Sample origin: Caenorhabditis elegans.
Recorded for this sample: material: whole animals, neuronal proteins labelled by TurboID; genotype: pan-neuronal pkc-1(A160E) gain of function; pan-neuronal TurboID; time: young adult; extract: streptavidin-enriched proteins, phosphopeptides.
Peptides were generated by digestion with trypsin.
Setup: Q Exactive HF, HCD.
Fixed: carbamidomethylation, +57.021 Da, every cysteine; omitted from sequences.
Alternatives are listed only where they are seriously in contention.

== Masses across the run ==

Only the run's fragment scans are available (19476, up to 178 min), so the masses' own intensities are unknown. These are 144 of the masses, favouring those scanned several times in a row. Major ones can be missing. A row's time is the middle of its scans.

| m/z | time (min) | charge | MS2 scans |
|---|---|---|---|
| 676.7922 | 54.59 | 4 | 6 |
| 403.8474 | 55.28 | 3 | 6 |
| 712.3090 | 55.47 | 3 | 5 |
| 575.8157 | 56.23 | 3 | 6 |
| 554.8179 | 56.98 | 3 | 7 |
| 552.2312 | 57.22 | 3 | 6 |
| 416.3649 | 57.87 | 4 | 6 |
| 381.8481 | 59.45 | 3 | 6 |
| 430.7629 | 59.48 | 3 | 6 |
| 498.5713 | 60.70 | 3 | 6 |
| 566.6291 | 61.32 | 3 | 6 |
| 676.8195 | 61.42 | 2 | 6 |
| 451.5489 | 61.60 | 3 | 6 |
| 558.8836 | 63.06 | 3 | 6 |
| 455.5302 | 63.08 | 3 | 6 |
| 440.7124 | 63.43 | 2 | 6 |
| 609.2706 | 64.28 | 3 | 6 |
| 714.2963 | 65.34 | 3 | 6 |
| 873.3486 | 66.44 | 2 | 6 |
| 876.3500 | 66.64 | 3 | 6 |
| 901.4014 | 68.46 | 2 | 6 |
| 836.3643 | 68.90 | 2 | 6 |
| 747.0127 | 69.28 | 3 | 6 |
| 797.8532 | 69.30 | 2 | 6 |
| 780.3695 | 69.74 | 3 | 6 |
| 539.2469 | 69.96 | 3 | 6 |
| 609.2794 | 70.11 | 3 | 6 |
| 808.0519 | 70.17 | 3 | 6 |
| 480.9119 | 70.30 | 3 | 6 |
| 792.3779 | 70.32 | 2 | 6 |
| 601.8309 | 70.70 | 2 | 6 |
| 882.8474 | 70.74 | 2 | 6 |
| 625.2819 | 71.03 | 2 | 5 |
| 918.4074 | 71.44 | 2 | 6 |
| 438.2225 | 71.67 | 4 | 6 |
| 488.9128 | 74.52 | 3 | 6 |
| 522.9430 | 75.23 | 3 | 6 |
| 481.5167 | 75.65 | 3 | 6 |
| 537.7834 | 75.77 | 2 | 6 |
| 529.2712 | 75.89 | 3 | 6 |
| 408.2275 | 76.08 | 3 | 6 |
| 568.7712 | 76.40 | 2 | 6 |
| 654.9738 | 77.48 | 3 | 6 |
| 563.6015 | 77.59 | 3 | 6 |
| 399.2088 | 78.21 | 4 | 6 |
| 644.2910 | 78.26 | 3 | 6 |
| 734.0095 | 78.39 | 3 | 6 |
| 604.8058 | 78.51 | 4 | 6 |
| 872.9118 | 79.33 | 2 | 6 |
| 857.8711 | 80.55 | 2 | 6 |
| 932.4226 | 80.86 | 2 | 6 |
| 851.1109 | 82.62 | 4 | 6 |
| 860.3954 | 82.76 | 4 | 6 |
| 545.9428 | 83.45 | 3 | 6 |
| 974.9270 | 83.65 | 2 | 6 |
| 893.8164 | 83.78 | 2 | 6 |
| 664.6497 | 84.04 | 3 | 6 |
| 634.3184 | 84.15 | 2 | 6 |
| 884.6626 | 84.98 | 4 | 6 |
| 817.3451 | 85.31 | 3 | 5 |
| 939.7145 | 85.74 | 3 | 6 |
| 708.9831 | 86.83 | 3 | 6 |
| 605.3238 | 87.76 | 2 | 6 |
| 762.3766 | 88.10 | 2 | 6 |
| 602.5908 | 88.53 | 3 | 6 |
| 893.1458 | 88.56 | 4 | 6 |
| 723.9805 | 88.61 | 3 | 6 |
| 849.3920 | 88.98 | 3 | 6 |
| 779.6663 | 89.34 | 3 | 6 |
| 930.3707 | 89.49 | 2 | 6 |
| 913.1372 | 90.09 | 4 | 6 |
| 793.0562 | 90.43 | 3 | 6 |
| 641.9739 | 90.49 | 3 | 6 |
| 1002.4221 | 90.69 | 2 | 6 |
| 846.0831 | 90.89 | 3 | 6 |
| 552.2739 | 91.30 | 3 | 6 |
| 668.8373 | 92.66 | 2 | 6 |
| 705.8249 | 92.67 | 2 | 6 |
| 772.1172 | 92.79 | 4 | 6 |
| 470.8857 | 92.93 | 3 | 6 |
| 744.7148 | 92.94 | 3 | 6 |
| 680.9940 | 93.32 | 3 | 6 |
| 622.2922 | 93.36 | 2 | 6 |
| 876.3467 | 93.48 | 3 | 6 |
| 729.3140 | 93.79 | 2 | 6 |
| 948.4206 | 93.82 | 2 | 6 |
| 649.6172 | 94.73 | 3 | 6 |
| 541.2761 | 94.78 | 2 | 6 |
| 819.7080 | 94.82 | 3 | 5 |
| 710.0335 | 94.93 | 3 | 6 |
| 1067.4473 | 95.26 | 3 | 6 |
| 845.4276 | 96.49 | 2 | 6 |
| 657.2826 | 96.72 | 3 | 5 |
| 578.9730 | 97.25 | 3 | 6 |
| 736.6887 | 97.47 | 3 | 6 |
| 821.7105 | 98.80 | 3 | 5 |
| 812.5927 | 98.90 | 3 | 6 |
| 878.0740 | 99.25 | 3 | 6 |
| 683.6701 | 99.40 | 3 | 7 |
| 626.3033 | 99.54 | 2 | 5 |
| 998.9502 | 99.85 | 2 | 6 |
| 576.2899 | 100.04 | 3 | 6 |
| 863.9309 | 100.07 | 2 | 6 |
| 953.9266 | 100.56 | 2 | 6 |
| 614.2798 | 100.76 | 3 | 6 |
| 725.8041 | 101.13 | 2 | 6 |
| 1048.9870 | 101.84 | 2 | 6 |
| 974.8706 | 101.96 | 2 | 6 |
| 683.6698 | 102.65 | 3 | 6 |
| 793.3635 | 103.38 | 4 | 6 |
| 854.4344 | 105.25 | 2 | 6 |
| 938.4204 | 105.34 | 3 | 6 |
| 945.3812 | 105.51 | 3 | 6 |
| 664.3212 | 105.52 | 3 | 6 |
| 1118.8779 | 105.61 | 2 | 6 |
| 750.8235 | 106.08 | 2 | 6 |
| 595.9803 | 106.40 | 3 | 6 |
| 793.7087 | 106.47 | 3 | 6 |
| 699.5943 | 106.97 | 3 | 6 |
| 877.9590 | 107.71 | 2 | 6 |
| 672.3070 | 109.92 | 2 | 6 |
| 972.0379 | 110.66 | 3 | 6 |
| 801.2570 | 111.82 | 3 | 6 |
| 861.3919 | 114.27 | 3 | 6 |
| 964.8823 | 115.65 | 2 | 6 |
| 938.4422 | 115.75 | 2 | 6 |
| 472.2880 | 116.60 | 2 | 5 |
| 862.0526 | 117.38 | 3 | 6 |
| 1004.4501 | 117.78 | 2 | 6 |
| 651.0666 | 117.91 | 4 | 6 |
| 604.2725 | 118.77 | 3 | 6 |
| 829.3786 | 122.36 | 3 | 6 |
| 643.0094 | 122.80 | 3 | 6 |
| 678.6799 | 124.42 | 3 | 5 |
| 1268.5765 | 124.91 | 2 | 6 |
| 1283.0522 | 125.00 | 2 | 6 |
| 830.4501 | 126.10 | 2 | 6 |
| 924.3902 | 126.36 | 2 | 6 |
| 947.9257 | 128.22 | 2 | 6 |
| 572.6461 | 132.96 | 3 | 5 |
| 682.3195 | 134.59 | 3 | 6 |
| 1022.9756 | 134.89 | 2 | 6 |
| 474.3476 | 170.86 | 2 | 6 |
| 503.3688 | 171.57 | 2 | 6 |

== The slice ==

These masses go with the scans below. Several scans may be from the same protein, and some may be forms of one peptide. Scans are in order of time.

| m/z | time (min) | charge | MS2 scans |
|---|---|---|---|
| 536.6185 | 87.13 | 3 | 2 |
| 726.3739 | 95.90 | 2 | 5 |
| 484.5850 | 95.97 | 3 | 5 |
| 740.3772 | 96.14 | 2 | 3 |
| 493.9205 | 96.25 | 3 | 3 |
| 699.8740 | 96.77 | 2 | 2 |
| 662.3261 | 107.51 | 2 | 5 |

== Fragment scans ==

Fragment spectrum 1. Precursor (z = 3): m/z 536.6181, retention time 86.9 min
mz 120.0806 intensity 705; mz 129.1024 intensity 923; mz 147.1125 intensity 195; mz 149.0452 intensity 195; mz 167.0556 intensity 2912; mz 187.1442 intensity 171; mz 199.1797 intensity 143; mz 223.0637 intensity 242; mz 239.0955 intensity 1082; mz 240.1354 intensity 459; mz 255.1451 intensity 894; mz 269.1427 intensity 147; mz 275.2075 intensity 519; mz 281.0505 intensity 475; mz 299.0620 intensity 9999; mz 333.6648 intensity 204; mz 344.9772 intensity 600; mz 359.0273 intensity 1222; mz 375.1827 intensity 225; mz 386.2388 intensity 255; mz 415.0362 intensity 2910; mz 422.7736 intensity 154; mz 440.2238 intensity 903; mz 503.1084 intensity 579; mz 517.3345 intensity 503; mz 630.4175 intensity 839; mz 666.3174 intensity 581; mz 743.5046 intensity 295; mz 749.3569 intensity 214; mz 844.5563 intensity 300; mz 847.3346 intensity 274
Hits:
  RDVS[Phospho]PETLLIEKK	99%
Fragment assignments: 147.11 (y1) | 275.21 (y2) | 517.33 (y4) | 630.42 (y5) | 743.50 (y6) | 844.56 (y7) | 422.77 (y7²⁺) | 129.10 (y1-H2O) | 386.24 (y3-H2O) | 440.22 (b4-H3PO4) | 269.14 (b5-H3PO4²⁺) | 666.32 (b6-H3PO4) | 333.66 (b6-H3PO4²⁺) | 847.33 (b7-H2O)

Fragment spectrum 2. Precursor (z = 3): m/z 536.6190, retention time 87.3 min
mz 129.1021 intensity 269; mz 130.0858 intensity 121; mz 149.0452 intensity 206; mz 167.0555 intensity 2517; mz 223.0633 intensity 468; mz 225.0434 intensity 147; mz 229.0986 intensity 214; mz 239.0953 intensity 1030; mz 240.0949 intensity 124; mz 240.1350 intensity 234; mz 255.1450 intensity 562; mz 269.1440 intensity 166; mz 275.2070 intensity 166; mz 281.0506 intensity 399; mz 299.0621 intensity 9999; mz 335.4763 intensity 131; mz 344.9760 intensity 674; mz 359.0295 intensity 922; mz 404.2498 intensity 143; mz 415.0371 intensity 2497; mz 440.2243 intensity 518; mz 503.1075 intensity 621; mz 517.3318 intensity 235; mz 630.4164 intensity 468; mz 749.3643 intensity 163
The same precursor as scan 1 and at about the same time. Recurring here: that scan's y2, y4 and y5.
Hits:
  RDVS[Phospho]PETLLIEKK	85%
Fragment assignments: 275.21 (y2) | 404.25 (y3) | 517.33 (y4) | 630.42 (y5) | 129.10 (y1-H2O) | 130.09 (y1-NH3) | 440.22 (b4-H3PO4) | 269.14 (b5-H3PO4²⁺)

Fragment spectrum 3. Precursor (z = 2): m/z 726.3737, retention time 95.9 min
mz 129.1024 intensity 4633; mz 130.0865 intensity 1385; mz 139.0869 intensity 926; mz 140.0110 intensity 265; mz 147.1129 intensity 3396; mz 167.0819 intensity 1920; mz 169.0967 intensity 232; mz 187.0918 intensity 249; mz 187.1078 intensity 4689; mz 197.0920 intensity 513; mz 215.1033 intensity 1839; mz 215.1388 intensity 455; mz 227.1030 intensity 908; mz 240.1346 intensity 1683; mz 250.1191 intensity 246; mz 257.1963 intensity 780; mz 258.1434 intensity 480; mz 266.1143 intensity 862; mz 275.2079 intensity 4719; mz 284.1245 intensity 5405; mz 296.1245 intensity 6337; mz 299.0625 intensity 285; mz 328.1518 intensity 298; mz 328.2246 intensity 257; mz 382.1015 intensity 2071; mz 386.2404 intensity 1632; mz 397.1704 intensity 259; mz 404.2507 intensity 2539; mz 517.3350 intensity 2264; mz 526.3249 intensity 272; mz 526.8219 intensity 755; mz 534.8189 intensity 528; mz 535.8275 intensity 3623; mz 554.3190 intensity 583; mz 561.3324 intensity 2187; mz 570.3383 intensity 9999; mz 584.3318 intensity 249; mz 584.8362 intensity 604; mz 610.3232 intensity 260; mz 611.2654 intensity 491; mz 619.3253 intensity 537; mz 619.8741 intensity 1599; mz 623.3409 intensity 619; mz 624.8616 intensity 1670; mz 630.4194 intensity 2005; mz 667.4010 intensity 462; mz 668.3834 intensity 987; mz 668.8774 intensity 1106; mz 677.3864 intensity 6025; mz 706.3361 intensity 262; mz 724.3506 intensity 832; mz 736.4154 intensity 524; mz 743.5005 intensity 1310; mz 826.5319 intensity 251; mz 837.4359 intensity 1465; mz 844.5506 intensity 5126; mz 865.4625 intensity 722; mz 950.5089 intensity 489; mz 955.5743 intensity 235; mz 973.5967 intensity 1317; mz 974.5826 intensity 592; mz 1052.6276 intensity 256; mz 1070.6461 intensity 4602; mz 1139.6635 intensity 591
Compared with scan 1, this peptide measures about 156.10 Da lighter. The peaks in common include scan 1's y1, y2, y4, y5, y6 and y7.
Hits:
  DVS[Phospho]PETLLIEKK	99%
Fragment assignments: 147.11 (y1) | 275.21 (y2) | 404.25 (y3) | 517.34 (y4) | 630.42 (y5) | 743.50 (y6) | 844.55 (y7) | 973.60 (y8) | 1070.65 (y9) | 535.83 (y9²⁺) | 619.33 (y10²⁺) | 215.10 (b2) | 382.10 (b3) | 129.10 (y1-H2O) | 130.09 (y1-NH3) | 257.20 (y2-H2O) | 386.24 (y3-H2O) | 955.57 (y8-H2O) | 1052.63 (y9-H2O) | 526.82 (y9-H2O²⁺) | 1139.66 (y10-H3PO4) | 570.34 (y10-H3PO4²⁺) | 610.32 (y10-H2O²⁺) | 619.87 (y11-H3PO4²⁺) | 197.09 (b2-H2O) | 284.12 (b3-H3PO4) | 611.27 (b6-H3PO4) | 724.35 (b7-H3PO4) | 837.44 (b8-H3PO4) | 187.11 (a2) | 677.39 (p-H3PO4²⁺) | 215.14 (internal TL) | 227.10 (internal PE) | 240.13 (internal EK-H2O) | 258.14 (internal EK) | 328.15 (internal PET) | 328.22 (internal TLL) | 554.32 (internal PETLL) | 667.40 (internal PETLLI)

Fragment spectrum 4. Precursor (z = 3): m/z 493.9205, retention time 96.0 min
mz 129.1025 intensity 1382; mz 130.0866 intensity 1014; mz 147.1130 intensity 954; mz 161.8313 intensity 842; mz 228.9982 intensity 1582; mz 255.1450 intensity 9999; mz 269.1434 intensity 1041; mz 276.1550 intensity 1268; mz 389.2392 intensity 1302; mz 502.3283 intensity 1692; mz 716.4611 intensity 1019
Relative to scan 1, the neutral mass is about 128.09 Da lighter. Shared peaks include scan 1's y1. Moved by the same mass: that scan's y4 to 389.24 (y3 here), y5 to 502.33 (y4 here), y7 to 716.46 (y6 here).
Hits:
  RDVS[Phospho]PETLLIEK	98%
Fragment assignments: 147.11 (y1) | 276.16 (y2) | 389.24 (y3) | 502.33 (y4) | 716.46 (y6) | 129.10 (y1-H2O) | 130.09 (y1-NH3) | 269.14 (b5-H3PO4²⁺)

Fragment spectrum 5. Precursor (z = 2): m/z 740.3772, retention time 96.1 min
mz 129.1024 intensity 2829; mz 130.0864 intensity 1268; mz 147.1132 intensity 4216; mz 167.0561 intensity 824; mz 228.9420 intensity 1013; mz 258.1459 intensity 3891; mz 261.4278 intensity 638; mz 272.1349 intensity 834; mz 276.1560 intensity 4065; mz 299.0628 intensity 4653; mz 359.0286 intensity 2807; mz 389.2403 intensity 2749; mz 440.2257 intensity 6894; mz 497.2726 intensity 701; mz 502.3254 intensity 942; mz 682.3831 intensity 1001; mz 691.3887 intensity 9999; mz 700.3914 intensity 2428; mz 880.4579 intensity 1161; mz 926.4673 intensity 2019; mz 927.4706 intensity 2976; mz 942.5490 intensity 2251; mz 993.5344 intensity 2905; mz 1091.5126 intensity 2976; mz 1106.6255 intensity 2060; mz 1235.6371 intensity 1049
The same neutral mass as scan 4, at another charge and at about the same time. The peaks in common include that scan's y1, y2, y3 and y4.
Hits:
  RDVS[Phospho]PETLLIEK	99%
Fragment assignments: 147.11 (y1) | 276.16 (y2) | 389.24 (y3) | 502.33 (y4) | 942.55 (y8) | 272.13 (b2) | 1091.51 (b9) | 129.10 (y1-H2O) | 130.09 (y1-NH3) | 258.15 (y2-H2O) | 440.23 (b4-H3PO4) | 880.46 (b8-H3PO4) | 993.53 (b9-H3PO4) | 497.27 (b9-H3PO4²⁺) | 1106.63 (b10-H3PO4) | 691.39 (p-H3PO4²⁺)

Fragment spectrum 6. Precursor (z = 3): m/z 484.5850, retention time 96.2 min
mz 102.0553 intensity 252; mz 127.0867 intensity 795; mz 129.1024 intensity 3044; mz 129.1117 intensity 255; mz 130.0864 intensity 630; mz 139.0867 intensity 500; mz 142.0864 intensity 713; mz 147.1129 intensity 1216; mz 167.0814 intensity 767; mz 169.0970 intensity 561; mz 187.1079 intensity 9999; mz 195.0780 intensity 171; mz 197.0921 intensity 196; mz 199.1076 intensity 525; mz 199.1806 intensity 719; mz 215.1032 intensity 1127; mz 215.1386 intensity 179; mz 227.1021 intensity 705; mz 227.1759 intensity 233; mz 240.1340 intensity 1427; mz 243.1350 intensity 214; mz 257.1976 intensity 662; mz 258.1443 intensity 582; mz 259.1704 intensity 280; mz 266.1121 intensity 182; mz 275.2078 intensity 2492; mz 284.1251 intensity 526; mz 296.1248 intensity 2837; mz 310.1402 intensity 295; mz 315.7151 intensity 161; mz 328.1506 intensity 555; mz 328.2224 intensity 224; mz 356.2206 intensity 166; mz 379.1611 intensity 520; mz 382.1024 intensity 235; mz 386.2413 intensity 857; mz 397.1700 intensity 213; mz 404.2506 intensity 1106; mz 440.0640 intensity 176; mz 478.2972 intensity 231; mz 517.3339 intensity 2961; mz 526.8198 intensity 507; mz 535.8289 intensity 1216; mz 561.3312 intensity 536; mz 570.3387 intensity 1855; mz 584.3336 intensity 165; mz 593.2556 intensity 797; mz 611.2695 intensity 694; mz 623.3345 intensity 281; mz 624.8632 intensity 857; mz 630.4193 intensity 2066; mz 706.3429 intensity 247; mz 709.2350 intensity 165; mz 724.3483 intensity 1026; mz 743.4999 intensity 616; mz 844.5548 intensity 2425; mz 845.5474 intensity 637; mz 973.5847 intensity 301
The same neutral mass as scan 3, in a different charge state and at about the same time. The peaks in common include scan 3's y2, y3, y4, y5, y6, y7, y8 and y9²⁺.
Hits:
  DVS[Phospho]PETLLIEKK	99%
Fragment assignments: 147.11 (y1) | 275.21 (y2) | 404.25 (y3) | 517.33 (y4) | 259.17 (y4²⁺) | 630.42 (y5) | 315.72 (y5²⁺) | 743.50 (y6) | 844.55 (y7) | 973.58 (y8) | 535.83 (y9²⁺) | 215.10 (b2) | 382.10 (b3) | 709.24 (b6) | 129.10 (y1-H2O) | 130.09 (y1-NH3) | 257.20 (y2-H2O) | 386.24 (y3-H2O) | 478.30 (y8-H2O²⁺) | 526.82 (y9-H2O²⁺) | 570.34 (y10-H3PO4²⁺) | 197.09 (b2-H2O) | 284.13 (b3-H3PO4) | 611.27 (b6-H3PO4) | 724.35 (b7-H3PO4) | 187.11 (a2) | 199.11 (internal PE-CO) | 199.18 (internal LL-CO) | 215.14 (internal TL) | 227.10 (internal PE) | 227.18 (internal LL) | 240.13 (internal EK-H2O) | 243.14 (internal IE) | 258.14 (internal EK) | 310.14 (internal PET-H2O) | 328.15 (internal PET) | 328.22 (internal TLL) | 356.22 (internal LIE) | 102.06 (imm E)

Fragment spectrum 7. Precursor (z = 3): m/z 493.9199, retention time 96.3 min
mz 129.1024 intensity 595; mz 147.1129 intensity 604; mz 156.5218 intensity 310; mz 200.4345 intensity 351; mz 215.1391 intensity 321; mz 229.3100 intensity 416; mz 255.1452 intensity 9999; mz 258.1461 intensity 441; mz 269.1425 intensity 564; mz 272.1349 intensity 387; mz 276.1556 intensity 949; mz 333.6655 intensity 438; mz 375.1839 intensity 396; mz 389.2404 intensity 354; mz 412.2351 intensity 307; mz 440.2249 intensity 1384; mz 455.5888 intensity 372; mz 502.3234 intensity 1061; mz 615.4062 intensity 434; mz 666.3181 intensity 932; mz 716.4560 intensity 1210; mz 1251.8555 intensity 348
Same precursor as scan 4 and at about the same time. Recurring here: scan 4's y1, y2, y3, y4 and y6.
Hits:
  RDVS[Phospho]PETLLIEK	99%
Fragment assignments: 147.11 (y1) | 276.16 (y2) | 389.24 (y3) | 502.32 (y4) | 615.41 (y5) | 716.46 (y6) | 272.13 (b2) | 129.10 (y1-H2O) | 258.15 (y2-H2O) | 440.22 (b4-H3PO4) | 269.14 (b5-H3PO4²⁺) | 666.32 (b6-H3PO4) | 333.67 (b6-H3PO4²⁺)

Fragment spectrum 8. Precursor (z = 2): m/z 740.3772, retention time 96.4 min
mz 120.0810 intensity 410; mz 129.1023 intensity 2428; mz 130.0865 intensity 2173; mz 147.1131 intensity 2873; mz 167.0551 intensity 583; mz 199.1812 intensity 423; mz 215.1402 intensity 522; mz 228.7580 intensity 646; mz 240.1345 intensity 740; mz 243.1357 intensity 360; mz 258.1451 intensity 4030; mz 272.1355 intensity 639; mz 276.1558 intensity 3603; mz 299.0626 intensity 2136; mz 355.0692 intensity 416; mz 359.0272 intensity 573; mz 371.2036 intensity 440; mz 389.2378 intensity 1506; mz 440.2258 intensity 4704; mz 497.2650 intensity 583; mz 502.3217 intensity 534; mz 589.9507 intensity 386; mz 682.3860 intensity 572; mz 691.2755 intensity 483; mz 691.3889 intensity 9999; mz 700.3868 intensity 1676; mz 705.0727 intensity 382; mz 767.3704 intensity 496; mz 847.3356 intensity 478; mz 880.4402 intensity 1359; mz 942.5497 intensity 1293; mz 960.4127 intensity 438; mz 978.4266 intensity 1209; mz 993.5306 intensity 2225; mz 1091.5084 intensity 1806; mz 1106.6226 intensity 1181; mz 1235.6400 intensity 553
Same precursor as scan 5 and at about the same time. Shared peaks include that scan's b2, b9, y1, y2, y3, y4 and y8.
Hits:
  RDVS[Phospho]PETLLIEK	99%
Fragment assignments: 147.11 (y1) | 276.16 (y2) | 389.24 (y3) | 502.32 (y4) | 942.55 (y8) | 272.14 (b2) | 371.20 (b3) | 978.43 (b8) | 1091.51 (b9) | 129.10 (y1-H2O) | 130.09 (y1-NH3) | 258.15 (y2-H2O) | 440.23 (b4-H3PO4) | 767.37 (b7-H3PO4) | 847.34 (b7-H2O) | 880.44 (b8-H3PO4) | 960.41 (b8-H2O) | 993.53 (b9-H3PO4) | 497.27 (b9-H3PO4²⁺) | 1106.62 (b10-H3PO4) | 691.39 (p-H3PO4²⁺) | 215.14 (internal TL) | 243.14 (internal IE)

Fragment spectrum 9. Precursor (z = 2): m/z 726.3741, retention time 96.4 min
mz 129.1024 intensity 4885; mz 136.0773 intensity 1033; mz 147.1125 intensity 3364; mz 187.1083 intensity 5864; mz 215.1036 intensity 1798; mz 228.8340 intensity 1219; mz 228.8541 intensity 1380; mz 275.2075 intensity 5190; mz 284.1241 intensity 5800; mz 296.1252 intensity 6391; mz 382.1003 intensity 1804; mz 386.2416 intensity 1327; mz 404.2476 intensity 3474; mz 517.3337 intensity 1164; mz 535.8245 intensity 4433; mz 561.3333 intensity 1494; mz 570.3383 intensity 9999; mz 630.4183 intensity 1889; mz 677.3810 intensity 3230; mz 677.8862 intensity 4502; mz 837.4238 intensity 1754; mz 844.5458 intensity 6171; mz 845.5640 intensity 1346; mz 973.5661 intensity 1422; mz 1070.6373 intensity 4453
Same neutral mass as scan 6, at another charge and at about the same time. Shared peaks include that scan's b3, y1, y2, y3, y4, y5, y7 and y9²⁺.
Hits:
  DVS[Phospho]PETLLIEKK	99%
Fragment assignments: 147.11 (y1) | 275.21 (y2) | 404.25 (y3) | 517.33 (y4) | 630.42 (y5) | 844.55 (y7) | 1070.64 (y9) | 535.82 (y9²⁺) | 215.10 (b2) | 382.10 (b3) | 129.10 (y1-H2O) | 386.24 (y3-H2O) | 570.34 (y10-H3PO4²⁺) | 284.12 (b3-H3PO4) | 837.42 (b8-H3PO4) | 187.11 (a2) | 677.38 (p-H3PO4²⁺) | 677.89 (p-H3PO4²⁺ iso1)

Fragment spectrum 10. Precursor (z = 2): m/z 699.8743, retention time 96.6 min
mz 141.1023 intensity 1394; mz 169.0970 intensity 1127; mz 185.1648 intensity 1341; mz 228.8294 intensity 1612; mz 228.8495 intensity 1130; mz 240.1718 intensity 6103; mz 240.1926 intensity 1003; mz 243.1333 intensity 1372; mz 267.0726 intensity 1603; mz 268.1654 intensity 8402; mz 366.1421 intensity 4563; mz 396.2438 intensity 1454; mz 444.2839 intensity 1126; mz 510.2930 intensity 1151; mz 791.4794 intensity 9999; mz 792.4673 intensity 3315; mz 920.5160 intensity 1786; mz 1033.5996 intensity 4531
Hits:
  S[Phospho]VVLEPIHISPK	90%
Fragment assignments: 444.28 (y4) | 791.48 (y7) | 396.24 (y7²⁺) | 920.52 (y8) | 1033.60 (y9) | 267.07 (b2) | 366.14 (b3) | 169.10 (b2-H3PO4) | 268.17 (b3-H3PO4) | 510.29 (b5-H3PO4) | 243.13 (internal LE)

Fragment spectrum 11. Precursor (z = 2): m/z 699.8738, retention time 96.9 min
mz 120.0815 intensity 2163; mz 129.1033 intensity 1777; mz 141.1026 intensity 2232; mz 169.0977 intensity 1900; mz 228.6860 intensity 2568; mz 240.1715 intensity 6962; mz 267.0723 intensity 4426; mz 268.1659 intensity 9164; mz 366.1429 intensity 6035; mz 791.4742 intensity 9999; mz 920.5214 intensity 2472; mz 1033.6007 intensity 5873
The same precursor as scan 10 and at about the same time. Recurring here: scan 10's b2, b3, y7, y8 and y9.
Hits:
  S[Phospho]VVLEPIHISPK	90%
Fragment assignments: 791.47 (y7) | 920.52 (y8) | 1033.60 (y9) | 267.07 (b2) | 366.14 (b3) | 129.10 (y1-H2O) | 169.10 (b2-H3PO4) | 268.17 (b3-H3PO4)

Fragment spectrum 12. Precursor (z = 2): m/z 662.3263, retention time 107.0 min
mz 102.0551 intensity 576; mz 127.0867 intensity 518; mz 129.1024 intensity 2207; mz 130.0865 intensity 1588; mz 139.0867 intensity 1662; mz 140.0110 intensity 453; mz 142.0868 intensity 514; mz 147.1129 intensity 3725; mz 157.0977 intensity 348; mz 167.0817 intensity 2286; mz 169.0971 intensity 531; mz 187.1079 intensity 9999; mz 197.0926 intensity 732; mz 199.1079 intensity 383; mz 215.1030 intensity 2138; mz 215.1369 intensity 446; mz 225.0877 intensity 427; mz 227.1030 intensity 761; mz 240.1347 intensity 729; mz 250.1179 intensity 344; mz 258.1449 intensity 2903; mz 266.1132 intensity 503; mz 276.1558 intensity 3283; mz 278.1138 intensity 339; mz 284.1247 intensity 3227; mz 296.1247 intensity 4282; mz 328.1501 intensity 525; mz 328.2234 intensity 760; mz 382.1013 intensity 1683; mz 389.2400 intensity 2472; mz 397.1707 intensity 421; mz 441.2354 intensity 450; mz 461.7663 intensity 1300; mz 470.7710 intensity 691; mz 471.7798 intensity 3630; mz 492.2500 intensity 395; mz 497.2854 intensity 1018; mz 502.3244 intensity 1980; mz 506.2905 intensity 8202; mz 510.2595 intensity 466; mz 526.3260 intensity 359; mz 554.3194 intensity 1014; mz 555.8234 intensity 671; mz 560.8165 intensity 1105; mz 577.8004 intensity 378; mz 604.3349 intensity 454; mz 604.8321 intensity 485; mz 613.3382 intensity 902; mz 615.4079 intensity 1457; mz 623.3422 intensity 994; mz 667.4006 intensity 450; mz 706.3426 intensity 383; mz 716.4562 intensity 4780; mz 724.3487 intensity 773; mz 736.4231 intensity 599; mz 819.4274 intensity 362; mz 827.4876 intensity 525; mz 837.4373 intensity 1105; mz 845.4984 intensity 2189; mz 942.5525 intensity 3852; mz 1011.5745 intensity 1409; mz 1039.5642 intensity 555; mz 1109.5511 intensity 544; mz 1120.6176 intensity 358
Relative to scan 3, this peptide measures about 128.09 Da lighter. Shared peaks include scan 3's b2, b3 and y1. Shifted by that mass: that scan's y3 to 276.16 (y2 here), y4 to 389.24 (y3 here), y5 to 502.32 (y4 here), y6 to 615.41 (y5 here), y7 to 716.46 (y6 here).
Hits:
  DVS[Phospho]PETLLIEK	99%
Fragment assignments: 147.11 (y1) | 276.16 (y2) | 389.24 (y3) | 502.32 (y4) | 615.41 (y5) | 716.46 (y6) | 845.50 (y7) | 942.55 (y8) | 471.78 (y8²⁺) | 1109.55 (y9) | 215.10 (b2) | 382.10 (b3) | 129.10 (y1-H2O) | 130.09 (y1-NH3) | 258.14 (y2-H2O) | 827.49 (y7-H2O) | 1011.57 (y9-H3PO4) | 506.29 (y9-H3PO4²⁺) | 555.82 (y10-H3PO4²⁺) | 197.09 (b2-H2O) | 284.12 (b3-H3PO4) | 724.35 (b7-H3PO4) | 837.44 (b8-H3PO4) | 187.11 (a2) | 613.34 (p-H3PO4²⁺) | 199.11 (internal PE-CO) | 227.10 (internal PE) | 328.15 (internal PET) | 328.22 (internal TLL) | 441.24 (internal PETL) | 554.32 (internal PETLL) | 667.40 (internal PETLLI) | 102.06 (imm E)

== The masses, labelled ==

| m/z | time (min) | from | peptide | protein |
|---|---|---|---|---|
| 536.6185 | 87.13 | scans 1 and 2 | RDVS[Phospho]PETLLIEKK | Myb_DNA-bind_5 domain-containing protein (Q21345) |
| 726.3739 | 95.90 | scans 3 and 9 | DVS[Phospho]PETLLIEKK | Myb_DNA-bind_5 domain-containing protein (Q21345) |
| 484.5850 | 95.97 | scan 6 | DVS[Phospho]PETLLIEKK | Myb_DNA-bind_5 domain-containing protein (Q21345) |
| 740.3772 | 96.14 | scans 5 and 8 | RDVS[Phospho]PETLLIEK | Myb_DNA-bind_5 domain-containing protein (Q21345) |
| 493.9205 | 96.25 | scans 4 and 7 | RDVS[Phospho]PETLLIEK | Myb_DNA-bind_5 domain-containing protein (Q21345) |
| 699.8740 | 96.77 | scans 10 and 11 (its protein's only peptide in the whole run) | S[Phospho]VVLEPIHISPK | C17G10.1 (rests on one peptide) |
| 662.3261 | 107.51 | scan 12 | DVS[Phospho]PETLLIEK | Myb_DNA-bind_5 domain-containing protein (Q21345) |

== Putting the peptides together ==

- Scans 1, 2, 3, 4, 5, 6, 7, 8, 9 and 12: 4 peptides of Myb_DNA-bind_5 domain-containing protein (CELE_K08E7.6, Q21345). These scans cover residues 235-247 of its 315 residues.